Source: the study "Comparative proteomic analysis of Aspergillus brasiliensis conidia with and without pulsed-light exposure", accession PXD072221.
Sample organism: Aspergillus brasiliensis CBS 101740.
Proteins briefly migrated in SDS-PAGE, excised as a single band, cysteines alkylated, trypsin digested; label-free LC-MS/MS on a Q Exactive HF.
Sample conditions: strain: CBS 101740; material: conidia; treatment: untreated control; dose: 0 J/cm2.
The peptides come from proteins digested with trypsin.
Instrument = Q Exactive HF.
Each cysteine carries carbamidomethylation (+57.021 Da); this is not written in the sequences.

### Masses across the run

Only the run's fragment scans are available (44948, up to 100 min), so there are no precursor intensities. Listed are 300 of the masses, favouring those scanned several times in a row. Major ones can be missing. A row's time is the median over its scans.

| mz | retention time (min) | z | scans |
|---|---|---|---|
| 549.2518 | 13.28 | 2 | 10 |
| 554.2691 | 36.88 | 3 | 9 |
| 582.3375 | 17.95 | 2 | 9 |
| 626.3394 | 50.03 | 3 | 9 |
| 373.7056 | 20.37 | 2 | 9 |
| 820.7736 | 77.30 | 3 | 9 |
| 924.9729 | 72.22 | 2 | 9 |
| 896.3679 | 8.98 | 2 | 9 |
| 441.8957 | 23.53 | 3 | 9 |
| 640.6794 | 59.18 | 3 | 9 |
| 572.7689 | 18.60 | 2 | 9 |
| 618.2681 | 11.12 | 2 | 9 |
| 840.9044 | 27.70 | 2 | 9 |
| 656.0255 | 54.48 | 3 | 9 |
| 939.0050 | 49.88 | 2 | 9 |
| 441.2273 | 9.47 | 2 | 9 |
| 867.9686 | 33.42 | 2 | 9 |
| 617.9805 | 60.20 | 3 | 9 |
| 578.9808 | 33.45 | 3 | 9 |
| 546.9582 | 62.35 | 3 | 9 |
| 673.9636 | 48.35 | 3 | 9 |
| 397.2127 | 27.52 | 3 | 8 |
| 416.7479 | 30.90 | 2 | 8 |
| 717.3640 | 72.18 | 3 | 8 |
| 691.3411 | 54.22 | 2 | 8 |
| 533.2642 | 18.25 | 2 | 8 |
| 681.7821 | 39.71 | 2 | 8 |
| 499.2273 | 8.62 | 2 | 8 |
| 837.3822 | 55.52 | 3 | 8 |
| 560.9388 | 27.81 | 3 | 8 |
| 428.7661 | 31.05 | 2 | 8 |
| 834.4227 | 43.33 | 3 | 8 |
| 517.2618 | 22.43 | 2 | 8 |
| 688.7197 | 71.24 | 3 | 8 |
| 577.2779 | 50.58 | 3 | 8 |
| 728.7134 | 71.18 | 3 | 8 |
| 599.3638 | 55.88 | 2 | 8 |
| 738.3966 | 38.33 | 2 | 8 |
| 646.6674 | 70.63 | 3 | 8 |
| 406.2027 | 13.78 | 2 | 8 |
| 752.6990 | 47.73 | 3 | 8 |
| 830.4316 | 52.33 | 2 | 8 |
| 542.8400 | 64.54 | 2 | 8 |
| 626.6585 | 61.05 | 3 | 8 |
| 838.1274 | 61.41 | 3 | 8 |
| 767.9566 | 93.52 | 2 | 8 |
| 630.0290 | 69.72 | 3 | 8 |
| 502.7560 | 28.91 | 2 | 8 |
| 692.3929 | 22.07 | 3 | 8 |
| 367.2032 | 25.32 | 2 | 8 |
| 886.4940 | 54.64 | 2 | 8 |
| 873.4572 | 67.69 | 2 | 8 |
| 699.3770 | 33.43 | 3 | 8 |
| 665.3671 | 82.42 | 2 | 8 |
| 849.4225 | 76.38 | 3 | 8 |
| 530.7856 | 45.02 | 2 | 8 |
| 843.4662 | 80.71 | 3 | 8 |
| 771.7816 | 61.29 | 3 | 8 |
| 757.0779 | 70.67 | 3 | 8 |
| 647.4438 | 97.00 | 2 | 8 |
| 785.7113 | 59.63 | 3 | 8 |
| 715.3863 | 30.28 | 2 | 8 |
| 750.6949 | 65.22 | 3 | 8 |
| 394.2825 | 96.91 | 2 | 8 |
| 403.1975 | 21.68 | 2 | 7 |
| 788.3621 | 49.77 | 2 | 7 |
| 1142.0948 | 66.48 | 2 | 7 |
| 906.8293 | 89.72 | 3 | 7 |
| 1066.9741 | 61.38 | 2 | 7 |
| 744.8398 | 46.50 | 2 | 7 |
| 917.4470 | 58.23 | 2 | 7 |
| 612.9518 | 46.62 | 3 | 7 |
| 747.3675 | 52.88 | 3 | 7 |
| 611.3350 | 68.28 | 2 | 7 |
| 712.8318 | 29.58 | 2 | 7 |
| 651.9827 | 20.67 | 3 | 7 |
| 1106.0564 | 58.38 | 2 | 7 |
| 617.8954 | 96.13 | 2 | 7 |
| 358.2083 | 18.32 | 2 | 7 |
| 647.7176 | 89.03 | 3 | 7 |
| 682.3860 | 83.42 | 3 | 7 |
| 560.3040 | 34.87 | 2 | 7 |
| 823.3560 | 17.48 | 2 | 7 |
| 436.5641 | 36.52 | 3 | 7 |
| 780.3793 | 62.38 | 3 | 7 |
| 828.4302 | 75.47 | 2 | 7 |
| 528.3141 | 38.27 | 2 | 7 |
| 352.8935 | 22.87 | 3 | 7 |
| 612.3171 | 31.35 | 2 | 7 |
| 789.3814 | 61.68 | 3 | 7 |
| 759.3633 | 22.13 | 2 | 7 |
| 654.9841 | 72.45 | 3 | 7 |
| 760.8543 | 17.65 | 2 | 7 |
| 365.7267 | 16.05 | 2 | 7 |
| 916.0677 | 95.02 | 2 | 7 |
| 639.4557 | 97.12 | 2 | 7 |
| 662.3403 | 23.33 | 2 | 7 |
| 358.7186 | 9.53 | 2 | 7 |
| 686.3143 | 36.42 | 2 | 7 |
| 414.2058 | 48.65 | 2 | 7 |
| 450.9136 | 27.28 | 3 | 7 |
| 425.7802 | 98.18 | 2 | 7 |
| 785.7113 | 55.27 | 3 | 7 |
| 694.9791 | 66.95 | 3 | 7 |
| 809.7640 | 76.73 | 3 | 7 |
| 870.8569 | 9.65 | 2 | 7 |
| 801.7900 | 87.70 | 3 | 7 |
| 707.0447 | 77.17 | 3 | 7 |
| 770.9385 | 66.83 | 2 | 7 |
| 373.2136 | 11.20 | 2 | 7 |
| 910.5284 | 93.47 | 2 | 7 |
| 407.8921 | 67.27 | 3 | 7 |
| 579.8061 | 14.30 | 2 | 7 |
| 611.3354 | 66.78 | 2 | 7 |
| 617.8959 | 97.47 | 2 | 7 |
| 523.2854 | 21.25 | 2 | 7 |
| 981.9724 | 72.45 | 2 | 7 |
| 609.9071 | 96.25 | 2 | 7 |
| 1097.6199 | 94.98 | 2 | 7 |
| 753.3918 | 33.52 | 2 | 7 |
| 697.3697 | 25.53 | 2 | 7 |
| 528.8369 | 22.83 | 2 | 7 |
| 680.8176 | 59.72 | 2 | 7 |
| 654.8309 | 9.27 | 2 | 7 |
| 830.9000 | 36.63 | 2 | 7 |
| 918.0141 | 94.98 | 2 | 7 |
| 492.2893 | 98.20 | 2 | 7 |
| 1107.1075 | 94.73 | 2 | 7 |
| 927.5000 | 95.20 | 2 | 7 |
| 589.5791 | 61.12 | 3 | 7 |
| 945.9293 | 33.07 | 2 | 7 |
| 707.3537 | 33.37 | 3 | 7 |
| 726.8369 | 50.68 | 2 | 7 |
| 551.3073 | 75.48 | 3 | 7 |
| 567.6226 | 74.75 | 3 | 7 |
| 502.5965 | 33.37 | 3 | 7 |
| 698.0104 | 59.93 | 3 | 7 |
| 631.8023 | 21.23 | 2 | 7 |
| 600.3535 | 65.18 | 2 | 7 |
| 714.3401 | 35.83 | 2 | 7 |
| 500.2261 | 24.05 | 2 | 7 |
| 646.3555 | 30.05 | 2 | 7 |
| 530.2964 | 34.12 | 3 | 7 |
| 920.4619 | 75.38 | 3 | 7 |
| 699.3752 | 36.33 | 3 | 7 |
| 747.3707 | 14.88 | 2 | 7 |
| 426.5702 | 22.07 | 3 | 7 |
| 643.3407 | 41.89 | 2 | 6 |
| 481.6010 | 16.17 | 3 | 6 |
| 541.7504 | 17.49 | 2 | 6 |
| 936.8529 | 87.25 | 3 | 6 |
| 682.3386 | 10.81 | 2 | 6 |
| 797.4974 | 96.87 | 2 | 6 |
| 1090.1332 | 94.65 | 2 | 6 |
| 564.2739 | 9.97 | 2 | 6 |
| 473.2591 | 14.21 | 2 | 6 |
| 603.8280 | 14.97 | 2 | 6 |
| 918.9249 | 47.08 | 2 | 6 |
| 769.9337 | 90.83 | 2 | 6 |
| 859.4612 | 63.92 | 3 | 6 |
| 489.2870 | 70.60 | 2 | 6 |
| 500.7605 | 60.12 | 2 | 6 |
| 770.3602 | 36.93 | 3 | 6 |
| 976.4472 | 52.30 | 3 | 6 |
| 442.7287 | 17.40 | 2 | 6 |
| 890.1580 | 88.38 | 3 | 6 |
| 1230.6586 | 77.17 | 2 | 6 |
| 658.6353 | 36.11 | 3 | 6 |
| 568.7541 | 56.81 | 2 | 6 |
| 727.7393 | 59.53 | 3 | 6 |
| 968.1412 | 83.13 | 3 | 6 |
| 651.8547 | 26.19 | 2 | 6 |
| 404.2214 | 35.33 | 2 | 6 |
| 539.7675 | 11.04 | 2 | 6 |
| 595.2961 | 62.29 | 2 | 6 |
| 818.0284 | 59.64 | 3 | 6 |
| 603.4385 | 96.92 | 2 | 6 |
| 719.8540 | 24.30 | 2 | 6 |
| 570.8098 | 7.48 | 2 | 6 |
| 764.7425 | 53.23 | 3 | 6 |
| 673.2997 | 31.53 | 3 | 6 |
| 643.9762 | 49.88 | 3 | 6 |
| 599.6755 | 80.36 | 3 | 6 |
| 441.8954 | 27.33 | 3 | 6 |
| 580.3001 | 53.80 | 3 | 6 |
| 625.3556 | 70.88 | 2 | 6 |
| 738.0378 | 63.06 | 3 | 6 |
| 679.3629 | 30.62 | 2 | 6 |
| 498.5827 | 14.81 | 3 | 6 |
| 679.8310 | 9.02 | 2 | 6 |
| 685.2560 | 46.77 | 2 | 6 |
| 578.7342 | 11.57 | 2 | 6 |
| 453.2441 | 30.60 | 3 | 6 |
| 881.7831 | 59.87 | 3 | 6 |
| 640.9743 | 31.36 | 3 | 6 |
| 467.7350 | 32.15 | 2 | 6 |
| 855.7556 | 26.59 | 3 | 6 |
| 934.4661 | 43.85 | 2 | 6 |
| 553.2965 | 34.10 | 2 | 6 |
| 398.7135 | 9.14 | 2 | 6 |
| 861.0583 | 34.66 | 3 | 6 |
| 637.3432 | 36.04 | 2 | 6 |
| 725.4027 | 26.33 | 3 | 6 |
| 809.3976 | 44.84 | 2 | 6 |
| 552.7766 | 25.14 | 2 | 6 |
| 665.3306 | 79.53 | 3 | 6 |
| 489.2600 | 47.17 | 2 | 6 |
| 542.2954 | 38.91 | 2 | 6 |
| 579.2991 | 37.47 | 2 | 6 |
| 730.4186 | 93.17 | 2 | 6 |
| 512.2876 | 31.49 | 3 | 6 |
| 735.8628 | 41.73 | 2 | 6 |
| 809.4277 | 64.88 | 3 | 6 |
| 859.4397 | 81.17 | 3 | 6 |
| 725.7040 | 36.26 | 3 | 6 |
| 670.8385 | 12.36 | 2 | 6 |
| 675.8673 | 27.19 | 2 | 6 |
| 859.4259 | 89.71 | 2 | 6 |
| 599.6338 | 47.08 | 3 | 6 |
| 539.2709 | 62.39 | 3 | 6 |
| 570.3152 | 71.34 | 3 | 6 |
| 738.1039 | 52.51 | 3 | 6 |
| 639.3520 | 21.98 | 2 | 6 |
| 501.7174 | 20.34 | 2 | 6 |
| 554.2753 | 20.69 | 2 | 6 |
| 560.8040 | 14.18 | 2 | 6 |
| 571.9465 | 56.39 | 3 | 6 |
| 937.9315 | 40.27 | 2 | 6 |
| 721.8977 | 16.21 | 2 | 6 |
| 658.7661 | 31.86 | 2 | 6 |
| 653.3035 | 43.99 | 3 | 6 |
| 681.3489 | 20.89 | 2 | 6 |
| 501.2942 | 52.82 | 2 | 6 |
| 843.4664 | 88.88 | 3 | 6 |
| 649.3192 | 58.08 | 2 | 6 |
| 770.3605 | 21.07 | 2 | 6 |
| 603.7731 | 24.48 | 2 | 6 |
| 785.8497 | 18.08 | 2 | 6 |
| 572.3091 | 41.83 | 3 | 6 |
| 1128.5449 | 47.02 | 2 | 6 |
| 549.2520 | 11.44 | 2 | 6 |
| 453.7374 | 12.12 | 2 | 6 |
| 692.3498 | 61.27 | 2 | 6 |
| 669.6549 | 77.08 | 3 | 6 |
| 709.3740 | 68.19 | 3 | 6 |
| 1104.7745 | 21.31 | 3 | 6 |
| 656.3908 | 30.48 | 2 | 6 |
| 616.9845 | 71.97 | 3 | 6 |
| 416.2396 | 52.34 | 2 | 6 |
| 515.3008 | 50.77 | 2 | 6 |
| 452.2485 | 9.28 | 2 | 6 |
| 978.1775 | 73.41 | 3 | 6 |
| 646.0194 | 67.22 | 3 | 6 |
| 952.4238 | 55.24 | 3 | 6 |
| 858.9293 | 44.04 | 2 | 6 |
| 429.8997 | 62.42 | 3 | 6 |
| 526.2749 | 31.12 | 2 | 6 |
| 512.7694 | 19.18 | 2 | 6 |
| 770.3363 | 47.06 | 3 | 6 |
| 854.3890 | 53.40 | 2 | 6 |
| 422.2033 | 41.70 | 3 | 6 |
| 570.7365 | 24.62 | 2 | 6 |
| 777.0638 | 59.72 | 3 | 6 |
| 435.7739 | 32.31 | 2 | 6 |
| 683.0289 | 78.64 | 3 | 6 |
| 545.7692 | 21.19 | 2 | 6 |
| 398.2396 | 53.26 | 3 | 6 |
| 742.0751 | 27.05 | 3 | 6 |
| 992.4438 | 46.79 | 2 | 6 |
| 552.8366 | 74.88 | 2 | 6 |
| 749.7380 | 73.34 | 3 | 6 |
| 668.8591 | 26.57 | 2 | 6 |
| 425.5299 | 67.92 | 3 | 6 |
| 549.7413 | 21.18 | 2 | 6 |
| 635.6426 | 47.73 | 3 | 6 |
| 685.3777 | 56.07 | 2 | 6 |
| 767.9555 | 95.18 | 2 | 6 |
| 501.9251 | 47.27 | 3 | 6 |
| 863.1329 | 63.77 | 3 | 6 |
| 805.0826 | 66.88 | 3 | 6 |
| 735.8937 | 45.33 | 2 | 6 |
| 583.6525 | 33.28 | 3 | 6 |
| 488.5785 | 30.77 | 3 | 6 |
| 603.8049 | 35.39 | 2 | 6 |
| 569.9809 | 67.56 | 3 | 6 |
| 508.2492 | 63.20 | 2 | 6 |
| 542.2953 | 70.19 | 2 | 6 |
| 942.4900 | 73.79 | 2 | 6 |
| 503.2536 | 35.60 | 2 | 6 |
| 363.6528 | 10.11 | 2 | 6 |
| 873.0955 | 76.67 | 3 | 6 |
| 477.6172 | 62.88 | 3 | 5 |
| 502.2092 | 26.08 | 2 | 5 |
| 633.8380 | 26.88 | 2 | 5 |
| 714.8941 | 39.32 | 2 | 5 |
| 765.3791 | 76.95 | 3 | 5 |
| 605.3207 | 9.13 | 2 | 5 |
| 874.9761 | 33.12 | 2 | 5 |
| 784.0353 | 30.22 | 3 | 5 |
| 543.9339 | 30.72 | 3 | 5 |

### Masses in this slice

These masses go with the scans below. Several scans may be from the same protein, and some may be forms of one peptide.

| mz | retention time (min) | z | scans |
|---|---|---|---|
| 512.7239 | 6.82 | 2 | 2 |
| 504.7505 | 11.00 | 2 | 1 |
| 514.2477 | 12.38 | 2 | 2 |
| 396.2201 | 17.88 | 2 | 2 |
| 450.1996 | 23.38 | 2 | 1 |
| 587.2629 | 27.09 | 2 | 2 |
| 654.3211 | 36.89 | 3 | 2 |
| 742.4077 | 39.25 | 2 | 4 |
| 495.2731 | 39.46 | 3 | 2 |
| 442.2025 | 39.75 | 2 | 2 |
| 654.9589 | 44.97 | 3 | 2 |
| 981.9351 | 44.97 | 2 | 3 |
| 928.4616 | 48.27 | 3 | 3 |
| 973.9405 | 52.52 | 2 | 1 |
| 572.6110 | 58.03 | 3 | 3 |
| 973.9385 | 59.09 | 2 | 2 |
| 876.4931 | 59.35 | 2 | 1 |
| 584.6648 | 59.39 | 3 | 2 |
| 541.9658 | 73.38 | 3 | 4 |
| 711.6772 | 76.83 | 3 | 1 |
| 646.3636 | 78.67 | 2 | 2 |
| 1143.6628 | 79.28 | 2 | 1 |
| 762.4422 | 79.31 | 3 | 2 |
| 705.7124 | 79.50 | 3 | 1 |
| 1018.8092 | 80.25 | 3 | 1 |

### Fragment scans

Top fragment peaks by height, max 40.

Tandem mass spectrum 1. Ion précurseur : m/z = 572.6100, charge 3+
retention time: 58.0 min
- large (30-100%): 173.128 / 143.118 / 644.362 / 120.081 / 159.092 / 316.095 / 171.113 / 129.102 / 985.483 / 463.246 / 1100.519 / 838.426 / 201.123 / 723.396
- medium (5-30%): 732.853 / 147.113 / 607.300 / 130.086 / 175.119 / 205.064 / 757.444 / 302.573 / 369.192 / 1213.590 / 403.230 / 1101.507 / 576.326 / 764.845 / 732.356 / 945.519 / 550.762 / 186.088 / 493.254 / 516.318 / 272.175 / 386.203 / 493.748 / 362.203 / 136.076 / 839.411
Labelled peaks: y1+ at 175.119, y3+ at 463.246, y4+ at 576.326, y5+ at 723.396, y5++ at 362.203, y6+ at 838.426, y7+ at 985.483, y7++ at 493.254, y8+ at 1100.519, y8++ at 550.762, y9+ at 1213.590, y9++ at 607.300, b2+ at 171.113, y12-NH3++ at 764.845, a2+ at 143.118, int QG at 186.088, int GM[Oxidation] at 205.064, F immonium at 120.081
Best candidate: AVQGM[Oxidation]LDFDFICKR [good]
Source protein: ATP citrate synthase (ASPBRDRAFT_113236, A0A1L9V0Q9)

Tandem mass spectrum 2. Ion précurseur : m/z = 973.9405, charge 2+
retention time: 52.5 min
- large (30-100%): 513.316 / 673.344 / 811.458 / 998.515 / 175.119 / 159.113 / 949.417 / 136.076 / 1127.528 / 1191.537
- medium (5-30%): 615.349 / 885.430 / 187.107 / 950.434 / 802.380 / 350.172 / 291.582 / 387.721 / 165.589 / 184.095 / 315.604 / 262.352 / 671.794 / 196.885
Labelled peaks: y1+ at 175.119, y4+ at 513.316, y5+ at 673.344, y6+ at 802.380, y7+ at 949.417, y9+ at 1191.537, b2+ at 187.107, b3+ at 350.172, a2+ at 159.113, Y immonium at 136.076
Best candidate: SVYSSTMELM[Oxidation]ECPQIR [firm]
Source protein: ATP citrate synthase (ASPBRDRAFT_113236, A0A1L9V0Q9)

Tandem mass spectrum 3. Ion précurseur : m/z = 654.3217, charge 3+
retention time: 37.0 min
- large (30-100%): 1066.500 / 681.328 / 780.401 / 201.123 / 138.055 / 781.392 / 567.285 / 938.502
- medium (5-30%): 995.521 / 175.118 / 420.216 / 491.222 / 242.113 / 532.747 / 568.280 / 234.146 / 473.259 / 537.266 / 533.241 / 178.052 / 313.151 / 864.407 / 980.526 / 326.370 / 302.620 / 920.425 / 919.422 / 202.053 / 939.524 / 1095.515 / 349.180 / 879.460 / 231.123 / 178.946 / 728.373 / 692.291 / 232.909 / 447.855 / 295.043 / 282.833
Labelled peaks: y1+ at 175.118, y3+ at 349.180, y4+ at 420.216, y5+ at 567.285, y6+ at 681.328, y7+ at 780.401, y8+ at 879.460, y9+ at 980.526, b9++ at 491.222, b5-H2O+ at 537.266, b10-H2O++ at 532.747, b10-NH3++ at 533.241
Best candidate: AM[Oxidation]AKHPDVDTVVNFASSR [good]
Source protein: ATP citrate synthase (ASPBRDRAFT_113236, A0A1L9V0Q9)

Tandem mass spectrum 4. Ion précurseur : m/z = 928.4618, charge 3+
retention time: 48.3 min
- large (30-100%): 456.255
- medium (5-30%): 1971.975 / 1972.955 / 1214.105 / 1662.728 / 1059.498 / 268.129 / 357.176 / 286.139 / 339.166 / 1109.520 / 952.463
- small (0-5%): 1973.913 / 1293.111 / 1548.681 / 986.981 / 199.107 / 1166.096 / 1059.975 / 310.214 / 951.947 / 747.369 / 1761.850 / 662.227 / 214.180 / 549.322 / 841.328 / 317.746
Labelled peaks: y4+ at 456.255, y18++ at 951.947, y20++ at 1059.498, y23++ at 1214.105, b2+ at 199.107, b3+ at 286.139, b4+ at 357.176, b3-H2O+ at 268.129, b4-H2O+ at 339.166
Best candidate: PTSAPLVNTANGASANDNITRFDPPSR [tentative]
Source protein: ATP citrate synthase (ASPBRDRAFT_113236, A0A1L9V0Q9), if the peptide is right

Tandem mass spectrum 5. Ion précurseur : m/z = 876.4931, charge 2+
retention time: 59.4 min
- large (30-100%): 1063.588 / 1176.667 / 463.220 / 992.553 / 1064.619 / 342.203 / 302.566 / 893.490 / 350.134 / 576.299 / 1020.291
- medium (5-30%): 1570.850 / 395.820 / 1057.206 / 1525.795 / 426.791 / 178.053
Labelled peaks: y8+ at 893.490, y9+ at 992.553, y10+ at 1063.588, y11+ at 1176.667, y14+ at 1525.795, b3+ at 342.203, b5+ at 576.299, int DYA at 350.134
Best candidate: LLDYAIAVETVTTSKK [good]
Source protein: ATP citrate synthase (ASPBRDRAFT_113236, A0A1L9V0Q9)

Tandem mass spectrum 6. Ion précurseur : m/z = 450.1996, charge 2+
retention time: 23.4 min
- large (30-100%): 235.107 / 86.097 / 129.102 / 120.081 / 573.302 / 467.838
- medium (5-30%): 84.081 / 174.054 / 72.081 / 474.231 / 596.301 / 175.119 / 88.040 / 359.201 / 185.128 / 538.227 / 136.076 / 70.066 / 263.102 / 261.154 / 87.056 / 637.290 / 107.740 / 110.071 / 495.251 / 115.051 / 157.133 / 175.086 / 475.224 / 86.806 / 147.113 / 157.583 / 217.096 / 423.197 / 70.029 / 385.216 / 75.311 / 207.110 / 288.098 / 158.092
Labelled peaks: y1+ at 175.119, y3+ at 423.197, y4+ at 538.227, y5+ at 637.290, b2+ at 263.102, y1-NH3+ at 158.092, y3-CH4SO+ at 359.201, y4-CH4SO+ at 474.231, a1+ at 88.040, a2+ at 235.107, V immonium at 72.081, F immonium at 120.081
Best candidate: DFVDTM[Oxidation]R [firm]
Source protein: ATP citrate synthase (ASPBRDRAFT_113236, A0A1L9V0Q9)

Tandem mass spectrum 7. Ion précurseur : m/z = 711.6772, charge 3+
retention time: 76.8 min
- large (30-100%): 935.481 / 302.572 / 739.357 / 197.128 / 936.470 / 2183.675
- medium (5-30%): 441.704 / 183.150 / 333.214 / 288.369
Labelled peaks: y3+ at 333.214, y6+ at 739.357, y8+ at 935.481
Best candidate: M[Oxidation]YWGTSETLLPVYQDVSK [tentative]
Source protein: ATP citrate synthase (ASPBRDRAFT_113236, A0A1L9V0Q9), if the peptide is right

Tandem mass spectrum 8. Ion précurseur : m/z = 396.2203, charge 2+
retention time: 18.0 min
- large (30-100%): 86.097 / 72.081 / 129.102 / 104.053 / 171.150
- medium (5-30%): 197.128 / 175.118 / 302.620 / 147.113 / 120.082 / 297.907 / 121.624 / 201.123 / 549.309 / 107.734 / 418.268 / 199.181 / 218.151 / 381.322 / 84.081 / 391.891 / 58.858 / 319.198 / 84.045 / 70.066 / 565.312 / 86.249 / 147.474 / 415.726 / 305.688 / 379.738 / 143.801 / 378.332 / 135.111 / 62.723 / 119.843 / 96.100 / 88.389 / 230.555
Labelled peaks: y1+ at 147.113, y2+ at 218.151, y3+ at 319.198, y4+ at 418.268, y5+ at 549.309, y1-H2O+ at 129.102, y2-NH3+ at 201.123, V immonium at 72.081, E-H2O immonium at 84.045, K-NH3 immonium at 84.081, L/I immonium at 86.097, M immonium at 104.053
Best candidate: EIMVTAK [good]
Source protein: ATP citrate synthase (ASPBRDRAFT_113236, A0A1L9V0Q9)

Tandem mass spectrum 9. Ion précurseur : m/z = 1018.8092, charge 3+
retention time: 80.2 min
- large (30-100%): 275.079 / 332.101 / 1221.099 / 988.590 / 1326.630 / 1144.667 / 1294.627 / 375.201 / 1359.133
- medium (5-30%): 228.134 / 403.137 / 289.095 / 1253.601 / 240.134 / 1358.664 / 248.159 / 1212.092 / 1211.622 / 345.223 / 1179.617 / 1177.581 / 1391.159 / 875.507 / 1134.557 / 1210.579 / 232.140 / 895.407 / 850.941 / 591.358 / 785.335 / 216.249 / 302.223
Labelled peaks: y2+ at 232.140, y3+ at 345.223, y5+ at 591.358, y8+ at 875.507, y9+ at 988.590, y11+ at 1144.667, y23++ at 1326.630, b2+ at 275.079, b3+ at 332.101, b4+ at 403.137, y23-CH4SO++ at 1294.627, int LN at 228.134, int CGA at 289.095
Best candidate: NCGAFSSEEVEDYM[Oxidation]KM[Oxidation]GVLNGLFVLGR [good]
Source protein: ATP citrate synthase (ASPBRDRAFT_113236, A0A1L9V0Q9)

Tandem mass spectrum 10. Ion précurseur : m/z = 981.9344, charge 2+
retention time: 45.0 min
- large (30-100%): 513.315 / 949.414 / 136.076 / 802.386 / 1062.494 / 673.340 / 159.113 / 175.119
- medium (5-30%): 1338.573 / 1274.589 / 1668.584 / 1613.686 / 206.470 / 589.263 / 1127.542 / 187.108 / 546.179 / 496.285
Compared with scan 2, the neutral mass is about 15.99 Da heavier. Recurring here: scan 2's b2+, y1+, y4+, y5+, y6+ and y7+.
Labelled peaks: y1+ at 175.119, y4+ at 513.315, y5+ at 673.340, y6+ at 802.386, y7+ at 949.414, y8+ at 1062.494, y10+ at 1338.573, y13+ at 1613.686, b2+ at 187.108, y4-NH3+ at 496.285, y9-CH4SO+ at 1127.542, a2+ at 159.113, Y immonium at 136.076
Best candidate: SVYSSTM[Oxidation]ELM[Oxidation]ECPQIR [firm]
Source protein: ATP citrate synthase (ASPBRDRAFT_113236, A0A1L9V0Q9)

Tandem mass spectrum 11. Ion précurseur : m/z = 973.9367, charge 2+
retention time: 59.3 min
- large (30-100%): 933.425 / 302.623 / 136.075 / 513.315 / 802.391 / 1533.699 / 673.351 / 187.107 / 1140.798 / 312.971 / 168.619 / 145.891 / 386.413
Same precursor as scan 2, but 7 min later. A modification may sit on another residue here, which would move the fragments between the two sites. Shared peaks include that scan's b2+, y4+, y5+ and y6+.
Labelled peaks: y4+ at 513.315, y5+ at 673.351, y6+ at 802.391, y7+ at 933.425, b2+ at 187.107, y13-CH4SO+ at 1533.699, Y immonium at 136.075
Best candidate: SVYSSTM[Oxidation]ELMECPQIR [good]
Source protein: ATP citrate synthase (ASPBRDRAFT_113236, A0A1L9V0Q9)

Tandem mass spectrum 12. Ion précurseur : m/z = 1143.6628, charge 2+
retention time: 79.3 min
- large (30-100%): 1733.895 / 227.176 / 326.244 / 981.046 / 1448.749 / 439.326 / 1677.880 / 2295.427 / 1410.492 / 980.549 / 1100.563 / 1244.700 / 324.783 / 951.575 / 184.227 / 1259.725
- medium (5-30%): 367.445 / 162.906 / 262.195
Labelled peaks: y13+ at 1448.749, y16+ at 1733.895, y18++ at 980.549, b2+ at 227.176, b3+ at 326.244, b4+ at 439.326, b10+ at 951.575, y18++ isotope at 981.046
Best candidate: ILVLLGEVGGVEEYRVIEAVK via the M+1 peak [good]
Source protein: ATP citrate synthase (ASPBRDRAFT_113236, A0A1L9V0Q9)

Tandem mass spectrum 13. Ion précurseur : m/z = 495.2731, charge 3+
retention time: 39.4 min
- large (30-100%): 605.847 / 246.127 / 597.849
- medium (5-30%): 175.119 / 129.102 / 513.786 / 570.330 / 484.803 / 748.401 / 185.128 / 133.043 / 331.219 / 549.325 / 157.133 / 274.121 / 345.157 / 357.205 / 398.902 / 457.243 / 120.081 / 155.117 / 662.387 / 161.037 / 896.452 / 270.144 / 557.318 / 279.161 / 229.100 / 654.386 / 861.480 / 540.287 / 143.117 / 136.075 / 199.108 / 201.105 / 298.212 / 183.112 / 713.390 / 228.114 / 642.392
Labelled peaks: y1+ at 175.119, y2+ at 331.219, y4+ at 557.318, y4++ at 279.161, y6++ at 357.205, y8++ at 457.243, y9++ at 513.786, y10++ at 570.330, y11++ at 605.847, y12++ at 662.387, b2+ at 274.121, b3+ at 345.157, y4-NH3+ at 540.287, y8-NH3+ at 896.452, a1+ at 133.043, a2+ at 246.127, int IA-CO at 157.133, int IA at 185.128, int IAI at 298.212
Best candidate: CIAIIAEGVPERR [firm]
Source protein: ATP citrate synthase (ASPBRDRAFT_113236, A0A1L9V0Q9)

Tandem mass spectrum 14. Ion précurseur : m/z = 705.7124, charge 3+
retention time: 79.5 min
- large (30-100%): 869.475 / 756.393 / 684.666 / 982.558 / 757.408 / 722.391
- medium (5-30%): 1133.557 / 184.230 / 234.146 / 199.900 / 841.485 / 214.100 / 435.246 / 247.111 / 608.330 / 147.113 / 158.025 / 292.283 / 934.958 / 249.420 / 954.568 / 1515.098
Labelled peaks: y1+ at 147.113, y2+ at 234.146, y5+ at 608.330, y7+ at 722.391, y10+ at 1133.557, b8+ at 756.393, b9+ at 869.475, b9++ at 435.246, b10+ at 982.558, a9+ at 841.485, a10+ at 954.568
Best candidate: RSTPSVAGIIYTFGGQFVSK [good]
Source protein: ATP citrate synthase (ASPBRDRAFT_113236, A0A1L9V0Q9)

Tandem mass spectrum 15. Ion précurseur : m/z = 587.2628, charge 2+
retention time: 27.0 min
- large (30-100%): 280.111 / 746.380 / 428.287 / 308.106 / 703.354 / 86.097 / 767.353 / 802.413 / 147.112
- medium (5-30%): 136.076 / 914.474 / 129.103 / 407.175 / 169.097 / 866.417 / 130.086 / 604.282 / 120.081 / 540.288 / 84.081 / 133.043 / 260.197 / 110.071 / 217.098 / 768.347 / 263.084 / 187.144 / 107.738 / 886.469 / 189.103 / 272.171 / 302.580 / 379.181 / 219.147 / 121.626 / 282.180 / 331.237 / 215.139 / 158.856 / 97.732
Labelled peaks: y2+ at 272.171, y5+ at 604.282, y6+ at 767.353, y7+ at 866.417, b2+ at 308.106, b3+ at 407.175, y5-CH4SO+ at 540.288, y6-CH4SO+ at 703.354, a1+ at 133.043, a2+ at 280.111, a3+ at 379.181, F immonium at 120.081, Y immonium at 136.076
Best candidate: CFVYGM[Oxidation]QPR [firm]
Source protein: ATP citrate synthase (ASPBRDRAFT_113236, A0A1L9V0Q9)

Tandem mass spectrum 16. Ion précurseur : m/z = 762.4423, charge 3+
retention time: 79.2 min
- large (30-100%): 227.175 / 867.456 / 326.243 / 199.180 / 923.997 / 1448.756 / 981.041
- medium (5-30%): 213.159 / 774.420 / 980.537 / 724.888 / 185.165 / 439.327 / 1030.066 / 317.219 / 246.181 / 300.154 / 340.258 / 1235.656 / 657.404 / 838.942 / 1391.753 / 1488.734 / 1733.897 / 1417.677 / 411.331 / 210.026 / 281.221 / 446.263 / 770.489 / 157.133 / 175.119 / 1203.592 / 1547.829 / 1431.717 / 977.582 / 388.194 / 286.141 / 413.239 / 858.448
Labelled peaks: y2+ at 246.181, y3+ at 317.219, y4+ at 446.263, y8+ at 977.582, y10+ at 1235.656, y12+ at 1391.753, y13+ at 1448.756, y13++ at 724.888, y14+ at 1547.829, y14++ at 774.420, y15++ at 838.942, y16+ at 1733.897, y16++ at 867.456, y17++ at 923.997, y18++ at 980.537, y19++ at 1030.066, b2+ at 227.175, b3+ at 326.243, b4+ at 439.327, y16-H2O++ at 858.448, a2+ at 199.180, a4+ at 411.331, int LV-CO at 185.165, int LV at 213.159, int GEV at 286.141, int LGE at 300.154, int LLGE at 413.239, y18++ isotope at 981.041
Best candidate: ILVLLGEVGGVEEYRVIEAVK [firm]
Source protein: ATP citrate synthase (ASPBRDRAFT_113236, A0A1L9V0Q9)

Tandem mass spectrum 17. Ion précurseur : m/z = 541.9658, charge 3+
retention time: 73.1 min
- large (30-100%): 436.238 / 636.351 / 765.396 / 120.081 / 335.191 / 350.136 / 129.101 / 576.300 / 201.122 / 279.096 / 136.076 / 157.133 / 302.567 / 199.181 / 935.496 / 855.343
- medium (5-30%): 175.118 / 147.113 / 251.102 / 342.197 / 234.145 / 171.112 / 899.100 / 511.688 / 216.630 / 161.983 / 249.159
Compared with scan 5, the neutral mass is about 128.10 Da lighter. Shared peaks include scan 5's b3+ and b5+. Shifted by that mass: that scan's y8+ to 765.396 (y7+ here), y10+ to 935.496 (y9+ here).
Labelled peaks: y1+ at 147.113, y2+ at 234.145, y3+ at 335.191, y4+ at 436.238, y6+ at 636.351, y7+ at 765.396, y9+ at 935.496, b3+ at 342.197, b5+ at 576.300, y1-H2O+ at 129.101, a2+ at 199.181, int AV at 171.112, int TV at 201.122, int DY-CO at 251.102, int DY at 279.096, int DYA at 350.136, Y immonium at 136.076
Best candidate: LLDYAIAVETVTTSK [firm]
Source protein: ATP citrate synthase (ASPBRDRAFT_113236, A0A1L9V0Q9)

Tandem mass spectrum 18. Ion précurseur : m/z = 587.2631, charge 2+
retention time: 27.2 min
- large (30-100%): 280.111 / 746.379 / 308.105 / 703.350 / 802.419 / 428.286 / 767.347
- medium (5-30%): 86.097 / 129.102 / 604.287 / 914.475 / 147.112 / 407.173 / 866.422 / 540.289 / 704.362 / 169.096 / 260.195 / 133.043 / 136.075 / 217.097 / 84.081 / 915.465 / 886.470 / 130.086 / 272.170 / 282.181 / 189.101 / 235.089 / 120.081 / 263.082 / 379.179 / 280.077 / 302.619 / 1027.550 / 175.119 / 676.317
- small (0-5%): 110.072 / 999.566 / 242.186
Same precursor as scan 15 and at about the same time. The peaks in common include scan 15's b2+, b3+, y2+, y5+, y6+ and y7+.
Labelled peaks: y1+ at 175.119, y2+ at 272.170, y5+ at 604.287, y6+ at 767.347, y7+ at 866.422, b2+ at 308.105, b3+ at 407.173, y5-CH4SO+ at 540.289, y6-CH4SO+ at 703.350, y7-CH4SO+ at 802.419, a1+ at 133.043, a2+ at 280.111, a3+ at 379.179, F immonium at 120.081, Y immonium at 136.075
Best candidate: CFVYGM[Oxidation]QPR [firm]
Source protein: ATP citrate synthase (ASPBRDRAFT_113236, A0A1L9V0Q9)
Likely interfering peptide: TIRYPDPAIK [z=2] - y1+ at 147.112, y2+ at 260.195, y4+ at 428.286, b6+ at 746.379, b8+ at 914.475, b9+ at 1027.550

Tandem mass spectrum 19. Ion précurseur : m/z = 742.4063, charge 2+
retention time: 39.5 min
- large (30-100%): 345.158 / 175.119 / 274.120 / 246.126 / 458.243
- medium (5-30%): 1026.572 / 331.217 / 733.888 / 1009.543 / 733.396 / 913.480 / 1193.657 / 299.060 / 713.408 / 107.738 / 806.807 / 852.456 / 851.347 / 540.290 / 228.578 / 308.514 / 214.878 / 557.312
Same neutral mass as scan 13, at another charge and at about the same time. The peaks in common include scan 13's b2+, b3+, y1+, y2+ and y4+.
Labelled peaks: y1+ at 175.119, y2+ at 331.217, y4+ at 557.312, y6+ at 713.408, y8+ at 913.480, y9+ at 1026.572, b2+ at 274.120, b3+ at 345.158, b4+ at 458.243, y4-NH3+ at 540.290, y9-NH3+ at 1009.543, y11-NH3+ at 1193.657, a2+ at 246.126, p-H2O++ at 733.396, p-NH3++ at 733.888
Best candidate: CIAIIAEGVPERR [firm]
Source protein: ATP citrate synthase (ASPBRDRAFT_113236, A0A1L9V0Q9)

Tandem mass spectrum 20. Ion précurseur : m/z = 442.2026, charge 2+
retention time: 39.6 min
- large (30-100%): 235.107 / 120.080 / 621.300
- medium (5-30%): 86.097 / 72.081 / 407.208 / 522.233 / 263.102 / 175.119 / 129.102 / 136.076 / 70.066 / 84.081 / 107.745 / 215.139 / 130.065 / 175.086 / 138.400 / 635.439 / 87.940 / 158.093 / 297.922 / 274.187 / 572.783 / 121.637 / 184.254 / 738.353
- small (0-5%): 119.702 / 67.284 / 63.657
Compared with scan 6, the neutral mass is about 15.99 Da lighter. Recurring here: scan 6's b2+ and y1+. Shifted by that mass: that scan's y3+ to 407.208, y4+ to 522.233, y5+ to 621.300.
Labelled peaks: y1+ at 175.119, y3+ at 407.208, y4+ at 522.233, y5+ at 621.300, b2+ at 263.102, y1-NH3+ at 158.093, a2+ at 235.107, V immonium at 72.081, F immonium at 120.080
Best candidate: DFVDTMR [firm]
Source protein: ATP citrate synthase (ASPBRDRAFT_113236, A0A1L9V0Q9)

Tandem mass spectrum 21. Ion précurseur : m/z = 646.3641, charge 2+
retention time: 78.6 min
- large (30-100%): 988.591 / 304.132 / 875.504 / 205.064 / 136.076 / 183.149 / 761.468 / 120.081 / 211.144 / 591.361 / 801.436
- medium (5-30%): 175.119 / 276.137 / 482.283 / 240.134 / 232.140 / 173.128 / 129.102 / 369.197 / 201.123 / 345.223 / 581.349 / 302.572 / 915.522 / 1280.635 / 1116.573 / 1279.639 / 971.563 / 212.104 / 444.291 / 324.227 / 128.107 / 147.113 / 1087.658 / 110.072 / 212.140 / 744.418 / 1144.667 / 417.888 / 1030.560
Against scan 9, the neutral mass is about 1762.69 Da lighter. Recurring here: scan 9's y2+, y3+, y5+, y8+, y9+ and y11+.
Labelled peaks: y1+ at 175.119, y2+ at 232.140, y3+ at 345.223, y4+ at 444.291, y5+ at 591.361, y7+ at 761.468, y8+ at 875.504, y9+ at 988.591, y10+ at 1087.658, y11+ at 1144.667, b2+ at 205.064, b3+ at 304.132, y9-NH3+ at 971.563, b3-CH4SO+ at 240.134, a3+ at 276.137, F immonium at 120.081
Best candidate: M[Oxidation]GVLNGLFVLGR [firm]
Source protein: ATP citrate synthase (ASPBRDRAFT_113236, A0A1L9V0Q9)

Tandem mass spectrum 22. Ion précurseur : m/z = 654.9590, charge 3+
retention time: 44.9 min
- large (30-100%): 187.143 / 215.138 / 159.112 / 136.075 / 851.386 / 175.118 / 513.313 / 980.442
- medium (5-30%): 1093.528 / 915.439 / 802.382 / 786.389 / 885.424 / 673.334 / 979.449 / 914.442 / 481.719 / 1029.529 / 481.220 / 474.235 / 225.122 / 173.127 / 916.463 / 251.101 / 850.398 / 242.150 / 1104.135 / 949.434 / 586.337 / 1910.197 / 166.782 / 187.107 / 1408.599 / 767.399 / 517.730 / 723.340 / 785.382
The same neutral mass as scan 10, in a different charge state and at about the same time. Recurring here: scan 10's b2+, y1+, y4+, y5+, y6+ and y7+.
Labelled peaks: y1+ at 175.118, y4+ at 513.313, y5+ at 673.334, y6+ at 802.382, y7+ at 949.434, b2+ at 187.107, y7-CH4SO+ at 885.424, a2+ at 159.112, Y immonium at 136.075
Best candidate: SVYSSTM[Oxidation]ELM[Oxidation]ECPQIR [good]
Source protein: ATP citrate synthase (ASPBRDRAFT_113236, A0A1L9V0Q9)

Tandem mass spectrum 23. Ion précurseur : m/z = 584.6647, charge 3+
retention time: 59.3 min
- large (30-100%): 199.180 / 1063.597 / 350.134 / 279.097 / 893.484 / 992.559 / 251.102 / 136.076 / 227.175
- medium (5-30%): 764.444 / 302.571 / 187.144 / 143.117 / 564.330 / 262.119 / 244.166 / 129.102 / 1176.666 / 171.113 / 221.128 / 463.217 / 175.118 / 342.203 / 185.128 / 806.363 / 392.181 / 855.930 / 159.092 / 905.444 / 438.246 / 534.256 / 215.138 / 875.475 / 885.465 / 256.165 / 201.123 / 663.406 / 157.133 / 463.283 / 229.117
Same neutral mass as scan 5, in a different charge state and at about the same time. The peaks in common include scan 5's b3+, y8+, y9+, y10+ and y11+.
Labelled peaks: y4+ at 463.283, y5+ at 564.330, y6+ at 663.406, y7+ at 764.444, y8+ at 893.484, y9+ at 992.559, y10+ at 1063.597, y11+ at 1176.666, b2+ at 227.175, b3+ at 342.203, y1-H2O+ at 129.102, y8-H2O+ at 875.475, y8-H2O++ at 438.246, a2+ at 199.180, int AV-CO at 143.117, int AI-CO at 157.133, int AV at 171.113, int AI at 185.128, int TV at 201.123, int LD at 229.117, int DY-CO at 251.102, int AIA at 256.165, int DY at 279.097, int DYA at 350.134, int LDY at 392.181, int LDYA at 463.217, Y immonium at 136.076
Best candidate: LLDYAIAVETVTTSKK [firm]
Source protein: ATP citrate synthase (ASPBRDRAFT_113236, A0A1L9V0Q9)

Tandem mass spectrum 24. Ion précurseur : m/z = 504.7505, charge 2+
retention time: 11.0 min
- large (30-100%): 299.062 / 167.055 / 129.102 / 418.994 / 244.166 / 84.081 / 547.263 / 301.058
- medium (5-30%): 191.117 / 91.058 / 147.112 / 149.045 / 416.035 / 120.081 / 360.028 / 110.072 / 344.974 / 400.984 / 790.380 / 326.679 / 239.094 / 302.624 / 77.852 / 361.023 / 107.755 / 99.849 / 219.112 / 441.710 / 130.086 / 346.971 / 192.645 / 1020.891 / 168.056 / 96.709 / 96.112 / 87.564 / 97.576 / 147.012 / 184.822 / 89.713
Labelled peaks: y5+ at 547.263, y7+ at 790.380, b2+ at 219.112, a2+ at 191.117, K-NH3 immonium at 84.081, F immonium at 120.081
Best candidate: AFDKGMSPR [good]
Source protein: ATP citrate synthase (ASPBRDRAFT_113236, A0A1L9V0Q9)

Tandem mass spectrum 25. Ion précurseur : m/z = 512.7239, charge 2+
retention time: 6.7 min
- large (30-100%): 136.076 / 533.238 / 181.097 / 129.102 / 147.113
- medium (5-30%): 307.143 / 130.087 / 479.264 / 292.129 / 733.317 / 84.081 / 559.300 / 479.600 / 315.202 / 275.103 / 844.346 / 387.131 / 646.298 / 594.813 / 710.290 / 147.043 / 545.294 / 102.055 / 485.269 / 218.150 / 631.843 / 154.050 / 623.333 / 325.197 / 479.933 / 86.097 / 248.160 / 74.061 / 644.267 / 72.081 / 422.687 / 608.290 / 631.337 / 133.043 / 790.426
Labelled peaks: y1+ at 147.113, y2+ at 307.143, y4+ at 533.238, y6+ at 733.317, b2+ at 292.129, y1-H2O+ at 129.102, y1-NH3+ at 130.087, y5-H2O+ at 644.267, y7-NH3+ at 844.346, b2-NH3+ at 275.103, int PEC at 387.131, K-NH3 immonium at 84.081, E immonium at 102.055, C(cam) immonium at 133.043, Y immonium at 136.076
Best candidate: YQAEPECK [firm]
Source protein: ATP citrate synthase (ASPBRDRAFT_113236, A0A1L9V0Q9)

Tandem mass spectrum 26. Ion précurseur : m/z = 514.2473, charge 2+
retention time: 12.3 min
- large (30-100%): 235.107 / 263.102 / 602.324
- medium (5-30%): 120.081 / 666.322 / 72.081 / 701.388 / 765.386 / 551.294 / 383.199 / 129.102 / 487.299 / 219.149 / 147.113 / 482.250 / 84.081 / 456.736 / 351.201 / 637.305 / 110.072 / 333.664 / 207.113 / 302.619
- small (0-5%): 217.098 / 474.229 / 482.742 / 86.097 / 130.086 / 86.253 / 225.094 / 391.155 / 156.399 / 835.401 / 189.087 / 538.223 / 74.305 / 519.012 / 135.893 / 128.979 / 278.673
Against scan 6, the neutral mass is about 128.10 Da heavier. Recurring here: scan 6's b2+. Moved by the same mass: that scan's y3+ to 551.294 (y4+ here), y4+ to 666.322 (y5+ here), y5+ to 765.386 (y6+ here).
Labelled peaks: y1+ at 147.113, y4+ at 551.294, y5+ at 666.322, y5++ at 333.664, y6+ at 765.386, y6++ at 383.199, y7++ at 456.736, b2+ at 263.102, y1-H2O+ at 129.102, y1-NH3+ at 130.086, y4-CH4SO+ at 487.299, y5-CH4SO+ at 602.324, y6-CH4SO+ at 701.388, y6-CH4SO++ at 351.201, a2+ at 235.107, p-CH4SO++ at 482.250, V immonium at 72.081, K-NH3 immonium at 84.081, F immonium at 120.081
Best candidate: DFVDTM[Oxidation]RK [firm]
Source protein: ATP citrate synthase (ASPBRDRAFT_113236, A0A1L9V0Q9)

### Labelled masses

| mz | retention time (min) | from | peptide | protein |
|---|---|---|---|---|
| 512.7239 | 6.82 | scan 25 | YQAEPECK | ATP citrate synthase (A0A1L9V0Q9) |
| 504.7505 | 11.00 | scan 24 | AFDKGMSPR | ATP citrate synthase (A0A1L9V0Q9) |
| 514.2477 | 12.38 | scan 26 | DFVDTM[Oxidation]RK | ATP citrate synthase (A0A1L9V0Q9) |
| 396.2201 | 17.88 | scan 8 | EIMVTAK | ATP citrate synthase (A0A1L9V0Q9) |
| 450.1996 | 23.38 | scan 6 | DFVDTM[Oxidation]R | ATP citrate synthase (A0A1L9V0Q9) |
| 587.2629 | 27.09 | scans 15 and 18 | CFVYGM[Oxidation]QPR | ATP citrate synthase (A0A1L9V0Q9) |
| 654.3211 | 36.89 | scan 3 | AM[Oxidation]AKHPDVDTVVNFASSR | ATP citrate synthase (A0A1L9V0Q9) |
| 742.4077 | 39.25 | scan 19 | CIAIIAEGVPERR | ATP citrate synthase (A0A1L9V0Q9) |
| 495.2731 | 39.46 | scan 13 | CIAIIAEGVPERR | ATP citrate synthase (A0A1L9V0Q9) |
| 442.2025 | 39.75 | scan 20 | DFVDTMR | ATP citrate synthase (A0A1L9V0Q9) |
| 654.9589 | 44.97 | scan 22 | SVYSSTM[Oxidation]ELM[Oxidation]ECPQIR | ATP citrate synthase (A0A1L9V0Q9) |
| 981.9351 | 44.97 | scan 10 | SVYSSTM[Oxidation]ELM[Oxidation]ECPQIR | ATP citrate synthase (A0A1L9V0Q9) |
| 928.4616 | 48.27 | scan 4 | PTSAPLVNTANGASANDNITRFDPPSR (uncertain) | ATP citrate synthase (A0A1L9V0Q9), if the peptide is right |
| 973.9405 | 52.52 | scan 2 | SVYSSTMELM[Oxidation]ECPQIR | ATP citrate synthase (A0A1L9V0Q9) |
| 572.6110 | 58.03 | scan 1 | AVQGM[Oxidation]LDFDFICKR | ATP citrate synthase (A0A1L9V0Q9) |
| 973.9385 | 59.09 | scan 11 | SVYSSTM[Oxidation]ELMECPQIR | ATP citrate synthase (A0A1L9V0Q9) |
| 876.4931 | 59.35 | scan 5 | LLDYAIAVETVTTSKK | ATP citrate synthase (A0A1L9V0Q9) |
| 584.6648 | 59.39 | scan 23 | LLDYAIAVETVTTSKK | ATP citrate synthase (A0A1L9V0Q9) |
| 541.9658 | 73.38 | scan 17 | LLDYAIAVETVTTSK | ATP citrate synthase (A0A1L9V0Q9) |
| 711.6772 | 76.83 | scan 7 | M[Oxidation]YWGTSETLLPVYQDVSK (uncertain) | ATP citrate synthase (A0A1L9V0Q9), if the peptide is right |
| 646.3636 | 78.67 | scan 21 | M[Oxidation]GVLNGLFVLGR | ATP citrate synthase (A0A1L9V0Q9) |
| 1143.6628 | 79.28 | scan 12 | ILVLLGEVGGVEEYRVIEAVK via the M+1 peak | ATP citrate synthase (A0A1L9V0Q9) |
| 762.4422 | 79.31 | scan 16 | ILVLLGEVGGVEEYRVIEAVK | ATP citrate synthase (A0A1L9V0Q9) |
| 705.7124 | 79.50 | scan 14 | RSTPSVAGIIYTFGGQFVSK | ATP citrate synthase (A0A1L9V0Q9) |
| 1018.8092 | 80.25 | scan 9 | NCGAFSSEEVEDYM[Oxidation]KM[Oxidation]GVLNGLFVLGR | ATP citrate synthase (A0A1L9V0Q9) |

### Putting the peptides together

- Scans 1, 2, 3, 5, 6, 8, 9, 10, 11, 12, 13, 14, 15, 16, 17, 18, 19, 20, 21, 22, 23, 24, 25 and 26: 16 peptides of ATP citrate synthase (ASPBRDRAFT_113236, A0A1L9V0Q9). These scans cover residues 44-85, 104-150, 153-159, 249-277, 494-510, 548-563 and 584-610 of its 656 residues. Scans 4 and 7 may belong here too.